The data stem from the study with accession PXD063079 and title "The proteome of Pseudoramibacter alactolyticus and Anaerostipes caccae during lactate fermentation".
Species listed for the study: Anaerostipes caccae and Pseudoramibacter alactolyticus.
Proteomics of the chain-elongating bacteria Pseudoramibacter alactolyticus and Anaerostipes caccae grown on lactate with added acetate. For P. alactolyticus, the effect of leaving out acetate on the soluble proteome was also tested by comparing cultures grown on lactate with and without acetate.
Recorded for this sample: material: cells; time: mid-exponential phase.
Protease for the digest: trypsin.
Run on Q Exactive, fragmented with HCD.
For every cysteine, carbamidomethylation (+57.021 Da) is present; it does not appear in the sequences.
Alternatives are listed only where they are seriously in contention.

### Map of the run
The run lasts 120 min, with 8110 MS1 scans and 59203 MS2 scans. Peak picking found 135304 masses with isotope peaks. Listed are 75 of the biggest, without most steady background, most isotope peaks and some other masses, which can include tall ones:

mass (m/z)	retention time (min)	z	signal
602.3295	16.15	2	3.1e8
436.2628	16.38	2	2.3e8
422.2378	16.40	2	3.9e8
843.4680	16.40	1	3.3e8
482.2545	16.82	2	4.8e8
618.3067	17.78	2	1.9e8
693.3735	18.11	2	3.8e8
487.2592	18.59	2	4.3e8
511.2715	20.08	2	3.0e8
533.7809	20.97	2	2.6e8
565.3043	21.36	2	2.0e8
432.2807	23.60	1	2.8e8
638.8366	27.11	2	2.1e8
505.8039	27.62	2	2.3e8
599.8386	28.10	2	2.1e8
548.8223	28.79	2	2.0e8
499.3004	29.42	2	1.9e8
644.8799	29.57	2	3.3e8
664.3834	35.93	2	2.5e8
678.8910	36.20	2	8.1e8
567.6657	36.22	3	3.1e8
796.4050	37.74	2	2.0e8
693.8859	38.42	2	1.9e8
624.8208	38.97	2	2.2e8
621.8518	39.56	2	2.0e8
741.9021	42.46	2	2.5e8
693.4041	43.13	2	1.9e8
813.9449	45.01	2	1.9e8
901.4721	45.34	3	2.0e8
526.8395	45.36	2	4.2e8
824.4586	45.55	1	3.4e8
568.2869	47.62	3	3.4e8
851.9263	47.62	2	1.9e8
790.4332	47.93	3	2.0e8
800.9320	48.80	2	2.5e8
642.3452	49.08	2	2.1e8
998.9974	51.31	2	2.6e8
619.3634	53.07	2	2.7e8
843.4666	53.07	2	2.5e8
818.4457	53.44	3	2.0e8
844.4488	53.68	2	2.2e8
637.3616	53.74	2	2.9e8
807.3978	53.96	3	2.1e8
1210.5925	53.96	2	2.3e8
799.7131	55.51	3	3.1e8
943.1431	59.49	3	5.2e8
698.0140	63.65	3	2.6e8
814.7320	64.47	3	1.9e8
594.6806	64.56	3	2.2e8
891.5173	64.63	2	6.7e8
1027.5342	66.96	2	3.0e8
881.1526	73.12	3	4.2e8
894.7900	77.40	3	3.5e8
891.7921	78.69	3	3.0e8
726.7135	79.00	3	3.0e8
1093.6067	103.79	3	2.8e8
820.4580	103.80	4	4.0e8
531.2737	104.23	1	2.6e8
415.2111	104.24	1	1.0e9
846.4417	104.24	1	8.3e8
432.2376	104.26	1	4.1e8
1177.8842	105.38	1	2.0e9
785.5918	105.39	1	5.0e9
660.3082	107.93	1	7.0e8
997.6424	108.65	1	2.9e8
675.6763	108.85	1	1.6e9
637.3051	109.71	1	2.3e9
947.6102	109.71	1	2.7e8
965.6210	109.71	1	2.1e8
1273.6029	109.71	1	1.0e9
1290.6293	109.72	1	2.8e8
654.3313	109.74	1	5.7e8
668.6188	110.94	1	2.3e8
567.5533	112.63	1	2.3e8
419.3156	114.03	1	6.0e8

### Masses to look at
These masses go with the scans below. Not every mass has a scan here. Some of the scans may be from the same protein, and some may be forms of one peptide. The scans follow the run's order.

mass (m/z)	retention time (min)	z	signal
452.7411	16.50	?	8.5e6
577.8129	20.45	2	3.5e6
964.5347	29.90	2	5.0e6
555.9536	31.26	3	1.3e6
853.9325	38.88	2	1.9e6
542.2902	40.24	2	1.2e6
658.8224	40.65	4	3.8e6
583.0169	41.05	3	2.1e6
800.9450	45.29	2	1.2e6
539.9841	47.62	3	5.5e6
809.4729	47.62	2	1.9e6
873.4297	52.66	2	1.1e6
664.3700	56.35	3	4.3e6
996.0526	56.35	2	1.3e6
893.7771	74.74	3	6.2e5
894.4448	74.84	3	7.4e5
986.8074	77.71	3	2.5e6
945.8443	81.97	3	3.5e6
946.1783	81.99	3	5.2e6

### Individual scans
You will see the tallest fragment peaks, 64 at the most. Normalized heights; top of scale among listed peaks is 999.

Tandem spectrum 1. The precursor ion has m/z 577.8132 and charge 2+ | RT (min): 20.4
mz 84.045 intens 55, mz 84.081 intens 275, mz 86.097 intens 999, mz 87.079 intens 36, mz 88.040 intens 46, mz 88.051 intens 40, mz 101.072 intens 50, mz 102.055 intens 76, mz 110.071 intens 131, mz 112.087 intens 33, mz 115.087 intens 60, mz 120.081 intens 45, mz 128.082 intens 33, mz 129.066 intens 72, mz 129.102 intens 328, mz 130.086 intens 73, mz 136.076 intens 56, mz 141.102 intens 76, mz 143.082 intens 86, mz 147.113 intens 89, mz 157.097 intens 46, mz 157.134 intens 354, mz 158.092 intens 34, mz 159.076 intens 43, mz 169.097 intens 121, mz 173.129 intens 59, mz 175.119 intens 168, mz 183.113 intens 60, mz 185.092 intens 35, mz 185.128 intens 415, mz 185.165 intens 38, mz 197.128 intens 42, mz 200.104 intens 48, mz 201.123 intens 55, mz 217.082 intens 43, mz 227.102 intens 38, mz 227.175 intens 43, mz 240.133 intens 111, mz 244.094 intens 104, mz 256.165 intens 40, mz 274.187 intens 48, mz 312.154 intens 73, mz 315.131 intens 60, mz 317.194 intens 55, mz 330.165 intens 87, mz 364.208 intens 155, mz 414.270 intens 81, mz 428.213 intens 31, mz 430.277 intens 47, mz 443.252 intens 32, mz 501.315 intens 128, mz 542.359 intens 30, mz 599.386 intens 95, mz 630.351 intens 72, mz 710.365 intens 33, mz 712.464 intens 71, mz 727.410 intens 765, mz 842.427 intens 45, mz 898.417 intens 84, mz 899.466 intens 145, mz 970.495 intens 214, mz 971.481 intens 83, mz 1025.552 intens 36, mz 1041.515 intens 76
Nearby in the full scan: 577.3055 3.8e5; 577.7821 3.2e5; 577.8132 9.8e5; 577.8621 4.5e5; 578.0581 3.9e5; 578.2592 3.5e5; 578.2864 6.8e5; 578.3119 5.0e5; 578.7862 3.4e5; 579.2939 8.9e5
Match: LAAGDPEAIAAR
Estimated probability: 0.99
Alternatives: -
Source protein: UDP-N-acetylenolpyruvoylglucosamine reductase (murB, E6ME16)
Fragment assignments:
84.045: imm(E-H2O)
86.097: imm(L/I)
88.040: imm(D)
101.072: int AG-CO
102.055: imm(E)
112.087: imm(R-NH3)
115.087: int AA-CO
129.066: int AG
143.082: int AA
157.134: a2
158.092: y1-NH3
175.119: y1
185.128: b2
200.104: int AAG
227.102: int PE
244.094: int AGD
256.165: b3
315.131: int AAGD
317.194: y3
364.208: y7++
428.213: b5
430.277: y4
501.315: y5
630.351: y6
727.410: y7
842.427: y8
899.466: y9
970.495: y10

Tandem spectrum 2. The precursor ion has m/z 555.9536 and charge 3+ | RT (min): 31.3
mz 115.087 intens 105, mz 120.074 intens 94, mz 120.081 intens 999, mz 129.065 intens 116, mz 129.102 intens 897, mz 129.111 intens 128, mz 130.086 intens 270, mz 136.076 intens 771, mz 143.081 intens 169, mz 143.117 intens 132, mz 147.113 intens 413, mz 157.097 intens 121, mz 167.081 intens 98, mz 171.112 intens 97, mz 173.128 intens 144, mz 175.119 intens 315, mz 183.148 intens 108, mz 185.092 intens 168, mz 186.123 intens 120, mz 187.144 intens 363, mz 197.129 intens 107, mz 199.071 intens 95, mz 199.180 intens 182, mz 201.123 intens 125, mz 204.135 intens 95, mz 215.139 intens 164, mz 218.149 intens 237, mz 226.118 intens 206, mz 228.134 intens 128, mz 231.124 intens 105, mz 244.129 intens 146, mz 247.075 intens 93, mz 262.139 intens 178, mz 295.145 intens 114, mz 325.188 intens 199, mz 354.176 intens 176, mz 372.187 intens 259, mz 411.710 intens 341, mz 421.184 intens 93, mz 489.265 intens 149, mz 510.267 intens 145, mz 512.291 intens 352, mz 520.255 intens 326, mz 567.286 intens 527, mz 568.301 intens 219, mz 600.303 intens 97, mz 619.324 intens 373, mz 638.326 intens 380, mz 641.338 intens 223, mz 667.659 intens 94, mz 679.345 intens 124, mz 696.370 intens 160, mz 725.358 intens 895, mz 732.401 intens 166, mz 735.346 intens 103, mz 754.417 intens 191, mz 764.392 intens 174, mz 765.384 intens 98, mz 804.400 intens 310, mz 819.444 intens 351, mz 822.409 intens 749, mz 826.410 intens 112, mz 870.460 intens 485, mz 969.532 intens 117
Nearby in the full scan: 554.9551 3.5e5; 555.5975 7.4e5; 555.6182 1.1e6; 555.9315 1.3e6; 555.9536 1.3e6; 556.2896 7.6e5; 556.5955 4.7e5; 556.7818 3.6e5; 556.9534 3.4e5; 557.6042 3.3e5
Match: DKQPLNFPSAGSTFR isolated at M+1
Estimated probability: 0.99
Alternatives: -
Source protein: UDP-N-acetylenolpyruvoylglucosamine reductase (murB, E6ME16)
Fragment assignments:
120.081: imm(F)
175.119: y1
226.118: b2-H2O
244.129: b2
325.188: int PLN
354.176: b3-H2O
372.187: b3
411.710: y8++
510.267: y4
567.286: y5
638.326: y6
679.345: b6-NH3
696.370: b6
725.358: y7
804.400: y8-H2O
822.409: y8
826.410: b7-NH3

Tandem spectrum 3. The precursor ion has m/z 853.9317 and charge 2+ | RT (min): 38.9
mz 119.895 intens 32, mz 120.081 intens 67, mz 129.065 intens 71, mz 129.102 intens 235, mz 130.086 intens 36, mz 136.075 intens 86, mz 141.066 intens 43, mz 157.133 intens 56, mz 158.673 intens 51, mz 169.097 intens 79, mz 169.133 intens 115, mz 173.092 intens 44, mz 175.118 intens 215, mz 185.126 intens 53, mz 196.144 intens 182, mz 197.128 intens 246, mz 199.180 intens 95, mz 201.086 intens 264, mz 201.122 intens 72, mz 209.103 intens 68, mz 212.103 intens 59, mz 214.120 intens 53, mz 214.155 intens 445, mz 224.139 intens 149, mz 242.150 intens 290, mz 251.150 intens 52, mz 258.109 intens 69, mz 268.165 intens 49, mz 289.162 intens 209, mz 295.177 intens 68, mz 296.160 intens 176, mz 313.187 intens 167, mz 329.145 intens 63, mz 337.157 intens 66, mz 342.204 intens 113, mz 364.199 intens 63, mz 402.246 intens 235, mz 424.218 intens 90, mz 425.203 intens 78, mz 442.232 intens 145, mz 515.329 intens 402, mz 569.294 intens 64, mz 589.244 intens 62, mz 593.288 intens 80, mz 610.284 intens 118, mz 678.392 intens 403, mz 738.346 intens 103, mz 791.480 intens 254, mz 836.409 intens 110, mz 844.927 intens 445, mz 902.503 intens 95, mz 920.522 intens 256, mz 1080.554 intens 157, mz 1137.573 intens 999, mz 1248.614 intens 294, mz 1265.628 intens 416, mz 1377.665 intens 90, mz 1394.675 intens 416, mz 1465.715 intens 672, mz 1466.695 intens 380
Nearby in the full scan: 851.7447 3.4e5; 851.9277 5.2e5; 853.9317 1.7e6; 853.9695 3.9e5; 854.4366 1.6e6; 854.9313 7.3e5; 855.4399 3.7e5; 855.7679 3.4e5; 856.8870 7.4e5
Match: QIAEQEK[+42.0106]SCIFVGR
Estimated probability: 0.90
Alternatives: -
Source protein: Cytidylate kinase (ANACAC_00989, B0MBG8, Anaerostipes caccae)
Fragment assignments:
120.081: imm(F)
173.092: int AE-CO
175.118: y1
201.086: int AE
214.155: a2
224.139: b2-H2O
242.150: b2
258.109: int EQ
295.177: b3-H2O
296.160: b3-NH3
313.187: b3
329.145: int AEQ
424.218: b4-H2O
425.203: b4-NH3
442.232: b4
569.294: y9++
844.927: p-H2O++
1137.573: y9
1248.614: y10-NH3
1265.628: y10
1377.665: y11-NH3
1394.675: y11
1465.715: y12

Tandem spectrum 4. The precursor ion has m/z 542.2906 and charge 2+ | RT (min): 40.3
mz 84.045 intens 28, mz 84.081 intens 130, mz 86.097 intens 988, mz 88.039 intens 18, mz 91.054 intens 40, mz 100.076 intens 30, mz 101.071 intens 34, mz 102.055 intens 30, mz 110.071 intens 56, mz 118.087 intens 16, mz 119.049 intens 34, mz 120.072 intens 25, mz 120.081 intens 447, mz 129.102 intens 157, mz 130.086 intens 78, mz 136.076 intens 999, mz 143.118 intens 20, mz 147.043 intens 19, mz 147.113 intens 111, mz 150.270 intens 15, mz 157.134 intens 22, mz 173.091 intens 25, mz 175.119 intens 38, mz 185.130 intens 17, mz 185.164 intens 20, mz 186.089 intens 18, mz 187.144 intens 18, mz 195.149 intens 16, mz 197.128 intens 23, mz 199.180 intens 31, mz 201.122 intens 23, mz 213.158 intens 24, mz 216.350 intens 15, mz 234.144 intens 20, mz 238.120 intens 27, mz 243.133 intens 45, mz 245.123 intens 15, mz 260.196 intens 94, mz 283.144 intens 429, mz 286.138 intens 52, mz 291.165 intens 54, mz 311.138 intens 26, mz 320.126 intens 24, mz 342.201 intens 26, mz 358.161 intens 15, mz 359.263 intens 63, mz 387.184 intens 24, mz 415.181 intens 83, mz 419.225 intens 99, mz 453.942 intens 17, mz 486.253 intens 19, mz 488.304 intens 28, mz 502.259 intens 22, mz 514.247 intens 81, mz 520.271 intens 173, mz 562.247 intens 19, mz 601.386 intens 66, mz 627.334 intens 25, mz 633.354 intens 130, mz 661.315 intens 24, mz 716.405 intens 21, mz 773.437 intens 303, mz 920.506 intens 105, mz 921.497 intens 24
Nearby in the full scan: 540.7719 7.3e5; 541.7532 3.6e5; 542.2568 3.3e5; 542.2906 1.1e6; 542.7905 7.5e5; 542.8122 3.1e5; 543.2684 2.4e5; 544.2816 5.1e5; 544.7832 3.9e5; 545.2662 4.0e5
Match: YFGDLEVLK
Estimated probability: 0.99
Alternatives: -
Source protein: ABC transporter, ATP-binding protein (HMP0721_0563, E6MEY0)
Fragment assignments:
84.045: imm(E-H2O)
84.081: imm(K-NH3)
86.097: imm(L/I)
88.039: imm(D)
102.055: imm(E)
120.081: imm(F)
129.102: y1-H2O
130.086: y1-NH3
136.076: imm(Y)
147.113: y1
185.164: int VL-CO
213.158: int VL
243.133: int LE
260.196: y2
283.144: a2
286.138: int GDL
311.138: b2
342.201: int LEV
358.161: int DLE
359.263: y3
415.181: int GDLE
488.304: y4
601.386: y5
773.437: y7
920.506: y8

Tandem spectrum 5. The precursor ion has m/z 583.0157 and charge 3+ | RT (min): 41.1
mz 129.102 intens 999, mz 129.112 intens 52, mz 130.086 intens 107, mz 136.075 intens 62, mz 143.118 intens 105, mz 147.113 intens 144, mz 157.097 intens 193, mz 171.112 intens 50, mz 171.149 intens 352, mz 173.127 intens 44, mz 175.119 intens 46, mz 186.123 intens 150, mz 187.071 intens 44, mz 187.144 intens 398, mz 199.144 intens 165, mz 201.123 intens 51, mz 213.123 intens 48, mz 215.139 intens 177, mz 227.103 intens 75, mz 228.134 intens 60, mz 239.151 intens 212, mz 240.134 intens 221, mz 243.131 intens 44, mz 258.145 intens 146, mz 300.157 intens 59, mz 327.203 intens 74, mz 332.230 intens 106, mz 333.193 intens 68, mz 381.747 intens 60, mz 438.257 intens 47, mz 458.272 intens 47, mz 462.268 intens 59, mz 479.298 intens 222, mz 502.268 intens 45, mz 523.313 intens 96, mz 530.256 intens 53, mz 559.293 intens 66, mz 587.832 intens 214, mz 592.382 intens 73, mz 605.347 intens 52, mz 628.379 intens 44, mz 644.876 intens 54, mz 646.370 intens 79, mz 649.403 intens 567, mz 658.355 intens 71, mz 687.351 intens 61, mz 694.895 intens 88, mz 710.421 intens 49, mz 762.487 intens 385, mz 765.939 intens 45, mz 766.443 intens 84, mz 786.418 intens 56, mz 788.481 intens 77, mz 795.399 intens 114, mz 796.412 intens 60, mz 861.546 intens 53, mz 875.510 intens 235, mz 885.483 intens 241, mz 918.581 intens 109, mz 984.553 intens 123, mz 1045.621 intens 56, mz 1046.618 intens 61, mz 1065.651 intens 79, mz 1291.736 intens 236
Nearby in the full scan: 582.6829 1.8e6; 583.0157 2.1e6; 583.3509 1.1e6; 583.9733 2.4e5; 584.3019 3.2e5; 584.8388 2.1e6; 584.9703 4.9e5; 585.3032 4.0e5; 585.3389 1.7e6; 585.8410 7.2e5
Match: VVQKPEFGVLGIFGKK isolated at M+1
Estimated probability: 0.99
Alternatives: -
Source protein: RNA-binding protein KhpB (khpB, E6MIM2)
Fragment assignments:
129.102: y1-H2O
130.086: y1-NH3
143.118: int LG-CO
147.113: y1
157.097: int GV
171.112: int LG
171.149: a2
186.123: int GK
199.144: b2
227.103: int PE
228.134: int VQ
327.203: b3
332.230: y3
333.193: int FGK
381.747: y7++
462.268: y4-NH3
479.298: y4
502.268: int KPEF
592.382: y5
646.370: y12++
649.403: y6
710.421: y13++
762.487: y7
765.939: y14-NH3++
766.443: y14-NH3++ iso1
885.483: b8
918.581: y9
984.553: b9
1065.651: y10
1291.736: y12

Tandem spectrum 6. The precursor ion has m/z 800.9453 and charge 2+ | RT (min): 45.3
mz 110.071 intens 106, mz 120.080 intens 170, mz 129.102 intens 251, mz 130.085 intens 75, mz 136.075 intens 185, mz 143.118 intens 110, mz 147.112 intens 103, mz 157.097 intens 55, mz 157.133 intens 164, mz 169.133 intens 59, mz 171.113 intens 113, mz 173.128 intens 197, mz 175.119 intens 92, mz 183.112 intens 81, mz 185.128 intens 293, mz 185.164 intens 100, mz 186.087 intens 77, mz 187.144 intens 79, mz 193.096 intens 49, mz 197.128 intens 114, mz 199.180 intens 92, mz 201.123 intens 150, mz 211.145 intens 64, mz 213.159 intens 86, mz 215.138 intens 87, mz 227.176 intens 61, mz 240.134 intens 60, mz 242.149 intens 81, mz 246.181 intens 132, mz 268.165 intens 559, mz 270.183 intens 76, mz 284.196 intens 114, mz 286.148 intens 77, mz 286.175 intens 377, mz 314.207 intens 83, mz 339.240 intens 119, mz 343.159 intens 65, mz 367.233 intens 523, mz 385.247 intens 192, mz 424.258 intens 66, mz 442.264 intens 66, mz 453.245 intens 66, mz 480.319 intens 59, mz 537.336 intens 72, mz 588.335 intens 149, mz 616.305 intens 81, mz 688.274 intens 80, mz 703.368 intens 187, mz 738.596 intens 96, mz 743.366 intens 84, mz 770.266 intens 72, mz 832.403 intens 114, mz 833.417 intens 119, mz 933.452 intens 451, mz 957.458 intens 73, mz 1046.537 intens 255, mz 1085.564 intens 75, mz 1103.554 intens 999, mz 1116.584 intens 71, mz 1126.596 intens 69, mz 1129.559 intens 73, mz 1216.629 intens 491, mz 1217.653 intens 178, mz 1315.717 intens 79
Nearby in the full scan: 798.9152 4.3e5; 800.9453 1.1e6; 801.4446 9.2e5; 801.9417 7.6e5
Match: ALTVLGLTEDQVDVK
Estimated probability: 0.99
Alternatives: -
Source protein: RNA-binding protein KhpB (khpB, E6MIM2)
Fragment assignments:
129.102: y1-H2O
130.085: y1-NH3
143.118: int LG-CO
147.112: y1
157.133: a2
171.113: int LG
173.128: int TV-CO
183.112: int TV-H2O
185.128: b2
185.164: int VL-CO
187.144: int LT-CO
197.128: int LT-H2O
201.123: int TV
213.159: int VL
215.138: int LT
246.181: y2
268.165: b3-H2O
270.183: int VLG
284.196: int LGL
286.175: b3
314.207: int LTV
343.159: int DQV
367.233: b4-H2O
385.247: b4
442.264: y4-H2O
480.319: b5-H2O
537.336: b6-H2O
588.335: y5
703.368: y6
832.403: y7
933.452: y8
1046.537: y9
1103.554: y10
1216.629: y11
1315.717: y12

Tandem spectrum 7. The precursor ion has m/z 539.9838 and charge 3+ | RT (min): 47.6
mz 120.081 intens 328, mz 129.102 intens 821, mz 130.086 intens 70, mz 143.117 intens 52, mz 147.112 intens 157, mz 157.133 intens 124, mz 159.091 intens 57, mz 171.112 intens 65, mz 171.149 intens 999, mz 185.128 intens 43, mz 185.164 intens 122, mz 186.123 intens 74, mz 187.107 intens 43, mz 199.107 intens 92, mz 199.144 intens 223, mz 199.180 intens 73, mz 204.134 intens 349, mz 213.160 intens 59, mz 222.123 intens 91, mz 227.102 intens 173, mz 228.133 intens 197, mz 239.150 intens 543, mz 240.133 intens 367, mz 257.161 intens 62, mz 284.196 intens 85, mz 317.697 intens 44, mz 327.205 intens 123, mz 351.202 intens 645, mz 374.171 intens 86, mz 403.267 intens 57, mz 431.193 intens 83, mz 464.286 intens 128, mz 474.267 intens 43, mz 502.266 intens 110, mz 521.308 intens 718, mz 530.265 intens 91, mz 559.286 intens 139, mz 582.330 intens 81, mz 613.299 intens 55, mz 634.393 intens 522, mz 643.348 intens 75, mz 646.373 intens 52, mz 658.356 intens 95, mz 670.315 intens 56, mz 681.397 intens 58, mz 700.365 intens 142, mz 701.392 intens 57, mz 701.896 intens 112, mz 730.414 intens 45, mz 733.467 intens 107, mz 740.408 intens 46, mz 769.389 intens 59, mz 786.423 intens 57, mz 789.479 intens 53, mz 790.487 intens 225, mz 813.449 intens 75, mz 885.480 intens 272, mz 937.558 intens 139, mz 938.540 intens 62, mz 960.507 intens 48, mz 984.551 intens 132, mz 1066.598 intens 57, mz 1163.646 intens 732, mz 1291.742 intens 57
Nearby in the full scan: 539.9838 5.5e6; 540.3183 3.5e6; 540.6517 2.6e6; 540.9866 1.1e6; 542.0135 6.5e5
Match: VVQKPEFGVLGIFGK
Estimated probability: 0.99
Alternatives: -
Source protein: RNA-binding protein KhpB (khpB, E6MIM2)
Fragment assignments:
120.081: imm(F)
129.102: y1-H2O
130.086: y1-NH3
143.117: int LG-CO
147.112: y1
171.112: int LG
171.149: a2
185.164: int VL-CO
186.123: y2-H2O
187.107: y2-NH3
199.107: int PE-CO
199.144: b2
204.134: y2
213.160: int VL
227.102: int PE
228.133: int VQ
257.161: int QK
284.196: int LGI
317.697: y6++
327.205: b3
351.202: y3
374.171: int PEF
431.193: int PEFG
464.286: y4
502.266: int KPEF
521.308: y5
582.330: y11++
634.393: y6
643.348: int PEFGVL
646.373: y12++
681.397: b6
701.392: y13-H2O++
701.896: y13-NH3++
733.467: y7
790.487: y8
885.480: b8
937.558: y9
984.551: b9
1066.598: y10
1163.646: y11
1291.742: y12

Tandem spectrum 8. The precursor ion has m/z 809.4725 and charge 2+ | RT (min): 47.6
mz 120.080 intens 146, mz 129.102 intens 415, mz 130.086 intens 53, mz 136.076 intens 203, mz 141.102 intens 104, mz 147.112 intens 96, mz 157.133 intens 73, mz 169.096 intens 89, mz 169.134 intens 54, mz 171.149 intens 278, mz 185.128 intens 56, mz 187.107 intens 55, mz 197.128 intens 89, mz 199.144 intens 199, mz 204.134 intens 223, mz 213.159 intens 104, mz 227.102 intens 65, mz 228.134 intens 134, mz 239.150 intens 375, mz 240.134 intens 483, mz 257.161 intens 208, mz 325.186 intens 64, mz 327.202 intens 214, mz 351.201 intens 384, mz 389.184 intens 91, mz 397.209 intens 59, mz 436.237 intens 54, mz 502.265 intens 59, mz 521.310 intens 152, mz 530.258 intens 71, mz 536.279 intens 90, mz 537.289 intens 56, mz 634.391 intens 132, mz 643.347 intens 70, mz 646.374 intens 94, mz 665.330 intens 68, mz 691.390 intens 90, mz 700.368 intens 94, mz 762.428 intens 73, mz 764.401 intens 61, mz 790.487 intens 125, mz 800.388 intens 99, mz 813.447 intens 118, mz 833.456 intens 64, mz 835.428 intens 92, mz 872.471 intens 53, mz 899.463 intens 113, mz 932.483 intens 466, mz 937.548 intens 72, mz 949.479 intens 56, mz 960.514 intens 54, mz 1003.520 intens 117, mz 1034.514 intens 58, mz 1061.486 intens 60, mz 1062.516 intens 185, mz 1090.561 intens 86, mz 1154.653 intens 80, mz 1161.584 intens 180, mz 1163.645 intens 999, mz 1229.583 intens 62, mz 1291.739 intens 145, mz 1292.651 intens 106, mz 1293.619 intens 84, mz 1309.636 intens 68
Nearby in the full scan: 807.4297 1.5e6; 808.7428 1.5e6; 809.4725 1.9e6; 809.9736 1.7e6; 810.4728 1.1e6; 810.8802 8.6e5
Same neutral mass as scan 7, at another charge and at about the same time. Shared peaks include that scan's y3, y5, y6, y8, y9, y11, y12 and y12++.
Match: VVQKPEFGVLGIFGK
Estimated probability: 0.99
Alternatives: -
Source protein: RNA-binding protein KhpB (khpB, E6MIM2)
Fragment assignments:
120.080: imm(F)
129.102: y1-H2O
130.086: y1-NH3
147.112: y1
171.149: a2
187.107: y2-NH3
199.144: b2
204.134: y2
327.202: b3
351.201: y3
502.265: int KPEF
521.310: y5
530.258: int PEFGV
634.391: y6
643.347: int PEFGVL
646.374: y12++
790.487: y8
937.548: y9
1154.653: b11
1163.645: y11
1291.739: y12

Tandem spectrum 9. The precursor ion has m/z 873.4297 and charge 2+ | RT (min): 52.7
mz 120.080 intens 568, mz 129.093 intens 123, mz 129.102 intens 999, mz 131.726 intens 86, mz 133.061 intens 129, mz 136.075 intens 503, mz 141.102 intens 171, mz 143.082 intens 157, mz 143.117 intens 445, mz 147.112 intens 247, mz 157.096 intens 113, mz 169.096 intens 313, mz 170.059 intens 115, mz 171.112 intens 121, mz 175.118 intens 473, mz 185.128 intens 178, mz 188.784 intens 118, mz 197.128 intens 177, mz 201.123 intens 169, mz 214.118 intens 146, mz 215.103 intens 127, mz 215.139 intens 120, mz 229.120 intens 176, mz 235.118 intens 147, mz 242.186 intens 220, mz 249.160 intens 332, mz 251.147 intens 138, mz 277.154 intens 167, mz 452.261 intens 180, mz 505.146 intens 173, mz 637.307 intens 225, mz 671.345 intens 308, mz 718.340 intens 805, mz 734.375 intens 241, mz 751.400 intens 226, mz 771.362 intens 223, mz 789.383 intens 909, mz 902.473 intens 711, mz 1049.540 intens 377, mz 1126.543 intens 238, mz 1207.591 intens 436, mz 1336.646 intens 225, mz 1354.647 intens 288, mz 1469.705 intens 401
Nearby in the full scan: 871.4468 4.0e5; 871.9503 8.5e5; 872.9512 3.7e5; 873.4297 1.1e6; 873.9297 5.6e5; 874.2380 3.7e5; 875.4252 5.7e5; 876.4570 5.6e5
Match: IYDFGTFLAGGSLNDR
Estimated probability: 0.90
Alternatives: -
Source protein: Methyltransferase domain protein (HMP0721_0229, E6MDZ6)
Fragment assignments:
120.080: imm(F)
136.075: imm(Y)
175.118: y1
185.128: int LA
201.123: int SL
249.160: a2
277.154: b2
718.340: y7
771.362: y8-H2O
789.383: y8
902.473: y9
1049.540: y10
1207.591: y12
1336.646: y13-H2O
1469.705: y14

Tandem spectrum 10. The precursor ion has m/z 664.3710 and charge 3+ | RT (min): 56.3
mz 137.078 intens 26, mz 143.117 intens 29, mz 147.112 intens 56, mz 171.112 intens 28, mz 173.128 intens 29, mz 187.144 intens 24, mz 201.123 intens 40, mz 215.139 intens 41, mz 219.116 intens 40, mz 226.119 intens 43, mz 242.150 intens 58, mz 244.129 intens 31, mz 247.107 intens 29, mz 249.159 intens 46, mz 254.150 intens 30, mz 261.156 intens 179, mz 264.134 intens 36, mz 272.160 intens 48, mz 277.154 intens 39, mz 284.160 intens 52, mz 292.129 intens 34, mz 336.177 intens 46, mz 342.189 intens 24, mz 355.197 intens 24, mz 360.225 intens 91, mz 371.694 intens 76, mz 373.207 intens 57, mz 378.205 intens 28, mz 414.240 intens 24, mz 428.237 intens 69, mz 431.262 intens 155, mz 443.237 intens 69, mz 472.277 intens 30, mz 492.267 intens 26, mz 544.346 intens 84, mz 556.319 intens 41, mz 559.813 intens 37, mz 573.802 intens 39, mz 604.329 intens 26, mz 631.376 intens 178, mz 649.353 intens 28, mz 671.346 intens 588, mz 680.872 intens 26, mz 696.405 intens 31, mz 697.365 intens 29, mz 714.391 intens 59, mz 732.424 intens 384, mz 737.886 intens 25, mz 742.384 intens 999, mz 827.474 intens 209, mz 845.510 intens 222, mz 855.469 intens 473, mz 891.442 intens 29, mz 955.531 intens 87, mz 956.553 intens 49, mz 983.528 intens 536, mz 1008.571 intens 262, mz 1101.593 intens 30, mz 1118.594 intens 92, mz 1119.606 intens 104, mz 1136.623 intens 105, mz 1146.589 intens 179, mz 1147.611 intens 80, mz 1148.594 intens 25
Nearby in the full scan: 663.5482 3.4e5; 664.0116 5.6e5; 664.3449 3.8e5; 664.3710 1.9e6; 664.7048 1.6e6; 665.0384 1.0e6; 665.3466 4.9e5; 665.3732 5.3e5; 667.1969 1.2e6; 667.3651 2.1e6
Match: RGQTLDAIQYLTSLAVNK
Estimated probability: 0.99
Alternatives: -
Source protein: RNA-binding protein KhpB (khpB, E6MIM2)
Fragment assignments:
143.117: int AV-CO
147.112: y1
171.112: int AV
173.128: int SL-CO
187.144: int TL-CO
201.123: int SL
215.139: int TL
242.150: int IQ
244.129: y2-NH3
249.159: int YL-CO
254.150: int SLA-H2O
261.156: y2
264.134: int QY-CO
272.160: int SLA
277.154: int YL
292.129: int QY
336.177: b6++
342.189: b3
360.225: y3
371.694: b7++
373.207: int TSLA
378.205: int YLT
428.237: b8++
431.262: y4
443.237: b4
492.267: b9++
544.346: y5
556.319: b5
559.813: y10-H2O++
573.802: b10++
631.376: y6
671.346: b6
714.391: a7
732.424: y7
742.384: b7
827.474: a8
845.510: y8
855.469: b8
955.531: a9
983.528: b9
1008.571: y9
1118.594: a10
1119.606: y10-NH3
1136.623: y10
1146.589: b10

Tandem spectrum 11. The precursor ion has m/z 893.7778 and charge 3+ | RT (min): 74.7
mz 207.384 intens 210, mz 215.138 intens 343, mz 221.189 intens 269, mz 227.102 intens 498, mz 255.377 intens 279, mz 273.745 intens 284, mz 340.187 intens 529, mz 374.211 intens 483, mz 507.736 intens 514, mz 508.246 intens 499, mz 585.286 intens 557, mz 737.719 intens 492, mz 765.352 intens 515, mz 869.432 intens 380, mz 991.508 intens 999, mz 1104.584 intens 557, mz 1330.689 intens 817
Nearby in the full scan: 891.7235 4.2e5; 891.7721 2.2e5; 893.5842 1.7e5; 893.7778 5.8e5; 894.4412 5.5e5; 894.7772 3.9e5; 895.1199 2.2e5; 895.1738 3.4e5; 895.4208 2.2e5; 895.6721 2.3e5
Match: IM[+15.9949]LFDEPTSALDPELVGDVLETMK
Estimated probability: 0.90
Alternatives: -
Source protein: ABC transporter, ATP-binding protein (HMP0721_0563, E6MEY0)
Fragment assignments:
227.102: int EP
340.187: int PEL
374.211: b3
508.246: y4
585.286: int PTSALD
765.352: b6
991.508: y9
1104.584: y10
1330.689: y12

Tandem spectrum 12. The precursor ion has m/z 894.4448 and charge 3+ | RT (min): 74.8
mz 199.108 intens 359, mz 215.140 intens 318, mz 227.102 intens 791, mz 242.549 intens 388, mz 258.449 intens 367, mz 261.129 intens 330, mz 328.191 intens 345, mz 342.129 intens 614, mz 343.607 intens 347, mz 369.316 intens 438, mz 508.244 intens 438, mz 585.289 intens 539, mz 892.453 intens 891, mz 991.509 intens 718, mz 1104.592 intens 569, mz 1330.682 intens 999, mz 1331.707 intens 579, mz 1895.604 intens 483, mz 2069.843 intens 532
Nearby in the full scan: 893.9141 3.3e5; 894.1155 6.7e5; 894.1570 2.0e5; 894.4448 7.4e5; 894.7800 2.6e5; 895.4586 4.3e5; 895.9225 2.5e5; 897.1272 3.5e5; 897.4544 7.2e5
Match: IM[+15.9949]LFDEPTSALDPELVGDVLETMK isolated at M+2
Estimated probability: 0.90
Alternatives: -
Source protein: ABC transporter, ATP-binding protein (HMP0721_0563, E6MEY0)
Fragment assignments:
261.129: b2
342.129: int DEP
508.244: y4
585.289: int PTSALD
892.453: y8
991.509: y9
1104.592: y10
1330.682: y12

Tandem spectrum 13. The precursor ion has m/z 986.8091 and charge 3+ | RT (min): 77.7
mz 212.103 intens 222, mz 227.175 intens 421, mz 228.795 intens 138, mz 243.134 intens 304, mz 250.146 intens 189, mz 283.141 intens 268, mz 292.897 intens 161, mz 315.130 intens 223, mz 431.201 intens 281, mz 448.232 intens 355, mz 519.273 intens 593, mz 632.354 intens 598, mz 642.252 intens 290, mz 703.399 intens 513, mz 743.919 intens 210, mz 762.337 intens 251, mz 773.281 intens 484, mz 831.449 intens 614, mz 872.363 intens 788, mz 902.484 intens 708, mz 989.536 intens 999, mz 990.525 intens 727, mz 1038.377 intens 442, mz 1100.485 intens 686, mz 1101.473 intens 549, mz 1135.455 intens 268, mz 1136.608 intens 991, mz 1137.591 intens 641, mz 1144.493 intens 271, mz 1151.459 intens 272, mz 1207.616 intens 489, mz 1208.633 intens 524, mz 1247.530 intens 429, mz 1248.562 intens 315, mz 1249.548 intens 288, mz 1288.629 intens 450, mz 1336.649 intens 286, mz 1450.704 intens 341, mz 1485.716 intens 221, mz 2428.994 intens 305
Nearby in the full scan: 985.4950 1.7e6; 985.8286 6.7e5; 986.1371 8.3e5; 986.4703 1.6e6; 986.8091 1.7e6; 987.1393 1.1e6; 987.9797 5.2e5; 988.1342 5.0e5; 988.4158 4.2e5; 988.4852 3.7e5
Match: VGGPADFLVRPETIEQ[+0.9840]FIDVMCFCR isolated at M+1
Estimated probability: 0.40
Alternatives: VGGPADFLVRPETIEQFIDVMCFCR isolated at M+2 0.20
The extra dalton could be deamidation or an isotope peak.
Source protein: UDP-N-acetylenolpyruvoylglucosamine reductase (murB, E6ME16), if the peptide is right
Fragment assignments for the leading candidate:
642.252: y4
773.281: y5
872.363: y6
1100.485: y8
1247.530: y9

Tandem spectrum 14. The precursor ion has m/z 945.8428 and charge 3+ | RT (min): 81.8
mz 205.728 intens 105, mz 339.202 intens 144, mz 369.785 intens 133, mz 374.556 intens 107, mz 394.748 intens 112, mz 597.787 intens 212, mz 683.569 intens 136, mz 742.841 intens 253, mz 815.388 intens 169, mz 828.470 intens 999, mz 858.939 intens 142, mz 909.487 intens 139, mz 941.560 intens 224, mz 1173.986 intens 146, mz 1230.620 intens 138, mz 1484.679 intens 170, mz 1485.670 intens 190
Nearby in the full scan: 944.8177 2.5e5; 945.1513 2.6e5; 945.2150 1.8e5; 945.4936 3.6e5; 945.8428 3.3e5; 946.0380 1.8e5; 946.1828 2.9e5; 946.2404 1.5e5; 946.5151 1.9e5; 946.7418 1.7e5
Match: HSGFVINADNATAADILALIGQVQAAVR
Estimated probability: 0.60
Alternatives: -
Source protein: UDP-N-acetylenolpyruvoylglucosamine reductase (murB, E6ME16), if the peptide is right
Fragment assignments:
742.841: b15++
828.470: y8
941.560: y9
1484.679: b15
1485.670: b15 iso1

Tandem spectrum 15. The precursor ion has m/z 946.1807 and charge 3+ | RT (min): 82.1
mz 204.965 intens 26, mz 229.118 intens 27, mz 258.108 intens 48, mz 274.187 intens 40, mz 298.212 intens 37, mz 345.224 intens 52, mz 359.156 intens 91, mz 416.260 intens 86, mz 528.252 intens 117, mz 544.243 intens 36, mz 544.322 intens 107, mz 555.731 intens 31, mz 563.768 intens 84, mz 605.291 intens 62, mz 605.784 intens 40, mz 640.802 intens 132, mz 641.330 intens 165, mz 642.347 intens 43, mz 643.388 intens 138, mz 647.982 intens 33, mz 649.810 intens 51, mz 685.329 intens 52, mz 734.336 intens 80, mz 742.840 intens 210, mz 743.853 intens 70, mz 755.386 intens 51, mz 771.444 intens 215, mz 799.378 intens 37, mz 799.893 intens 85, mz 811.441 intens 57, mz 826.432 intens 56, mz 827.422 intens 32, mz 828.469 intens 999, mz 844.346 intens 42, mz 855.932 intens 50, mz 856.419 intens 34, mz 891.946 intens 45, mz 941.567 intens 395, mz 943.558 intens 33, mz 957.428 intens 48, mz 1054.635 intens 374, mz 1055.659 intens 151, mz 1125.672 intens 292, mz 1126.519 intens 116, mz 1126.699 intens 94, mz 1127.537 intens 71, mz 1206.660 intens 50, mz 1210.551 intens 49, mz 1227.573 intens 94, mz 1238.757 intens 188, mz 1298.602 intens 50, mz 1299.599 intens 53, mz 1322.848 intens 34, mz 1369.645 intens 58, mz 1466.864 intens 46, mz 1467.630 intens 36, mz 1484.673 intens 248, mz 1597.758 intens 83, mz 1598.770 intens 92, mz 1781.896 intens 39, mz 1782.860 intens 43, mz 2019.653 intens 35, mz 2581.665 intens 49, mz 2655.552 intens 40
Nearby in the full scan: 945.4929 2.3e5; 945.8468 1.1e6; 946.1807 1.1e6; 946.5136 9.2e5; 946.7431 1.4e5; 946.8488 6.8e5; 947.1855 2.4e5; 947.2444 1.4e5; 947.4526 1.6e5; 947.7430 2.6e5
Match: HSGFVINADNATAADILALIGQVQAAVR isolated at M+1
Estimated probability: 0.99
Alternatives: -
Source protein: UDP-N-acetylenolpyruvoylglucosamine reductase (murB, E6ME16)
Fragment assignments:
229.118: int DI
258.108: int AAD
274.187: y2
298.212: int ILA
345.224: y3
359.156: int TAAD
416.260: y4
528.252: b5
544.322: y5
563.768: b11++
605.291: b12-H2O++
605.784: b12-NH3++
640.802: b13-H2O++
643.388: y6
649.810: b13++
685.329: b14++
734.336: b15-NH3++
742.840: b15++
755.386: b7
771.444: y7
799.378: b16++
811.441: y8-NH3
828.469: y8
855.932: b17++
1054.635: y10
1125.672: y11
1126.519: b11
1210.551: b12-NH3
1227.573: b12
1238.757: y12
1298.602: b13
1299.599: b13 iso1
1369.645: b14
1466.864: y14
1467.630: b15-NH3
1484.673: b15
1597.758: b16
1598.770: b16 iso1
1781.896: b18

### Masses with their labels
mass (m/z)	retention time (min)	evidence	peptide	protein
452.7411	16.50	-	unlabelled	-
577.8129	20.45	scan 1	LAAGDPEAIAAR	murB
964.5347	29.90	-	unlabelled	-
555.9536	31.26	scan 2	DKQPLNFPSAGSTFR isolated at M+1	murB
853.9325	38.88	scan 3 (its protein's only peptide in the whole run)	QIAEQEK[+42.0106]SCIFVGR	Cytidylate kinase (B0MBG8) (rests on one peptide)
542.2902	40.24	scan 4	YFGDLEVLK	ABC transporter, ATP-binding protein (E6MEY0)
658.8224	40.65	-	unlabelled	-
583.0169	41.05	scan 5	VVQKPEFGVLGIFGKK isolated at M+1	khpB
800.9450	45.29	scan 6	ALTVLGLTEDQVDVK	khpB
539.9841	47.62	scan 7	VVQKPEFGVLGIFGK	khpB
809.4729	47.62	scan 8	VVQKPEFGVLGIFGK	khpB
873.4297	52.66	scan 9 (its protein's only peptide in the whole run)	IYDFGTFLAGGSLNDR	Methyltransferase domain protein (E6MDZ6) (rests on one peptide)
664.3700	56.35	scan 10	RGQTLDAIQYLTSLAVNK	khpB
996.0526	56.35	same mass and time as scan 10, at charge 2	RGQTLDAIQYLTSLAVNK	khpB
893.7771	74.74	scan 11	IM[+15.9949]LFDEPTSALDPELVGDVLETMK	ABC transporter, ATP-binding protein (E6MEY0)
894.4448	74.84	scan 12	IM[+15.9949]LFDEPTSALDPELVGDVLETMK isolated at M+2	ABC transporter, ATP-binding protein (E6MEY0)
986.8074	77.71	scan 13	VGGPADFLVRPETIEQ[+0.9840]FIDVMCFCR isolated at M+1 (only a guess)	murB, if the peptide is right
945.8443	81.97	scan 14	HSGFVINADNATAADILALIGQVQAAVR (uncertain)	murB, if the peptide is right
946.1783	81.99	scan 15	HSGFVINADNATAADILALIGQVQAAVR isolated at M+1	murB

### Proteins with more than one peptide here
- Scans 1, 2 and 15: 3 peptides of UDP-N-acetylenolpyruvoylglucosamine reductase (murB, E6ME16). These scans cover residues 194-205, 215-229 and 259-286 of its 306 residues. Scans 13 and 14 may belong here too.
- Scans 4, 11 and 12: 2 peptides of ABC transporter, ATP-binding protein (HMP0721_0563, E6MEY0). These scans cover residues 28-36 and 185-208 of its 268 residues.
- Scans 5, 6, 7, 8 and 10: 4 peptides of RNA-binding protein KhpB (khpB, E6MIM2). These scans cover residues 21-51 and 156-173 of its 262 residues.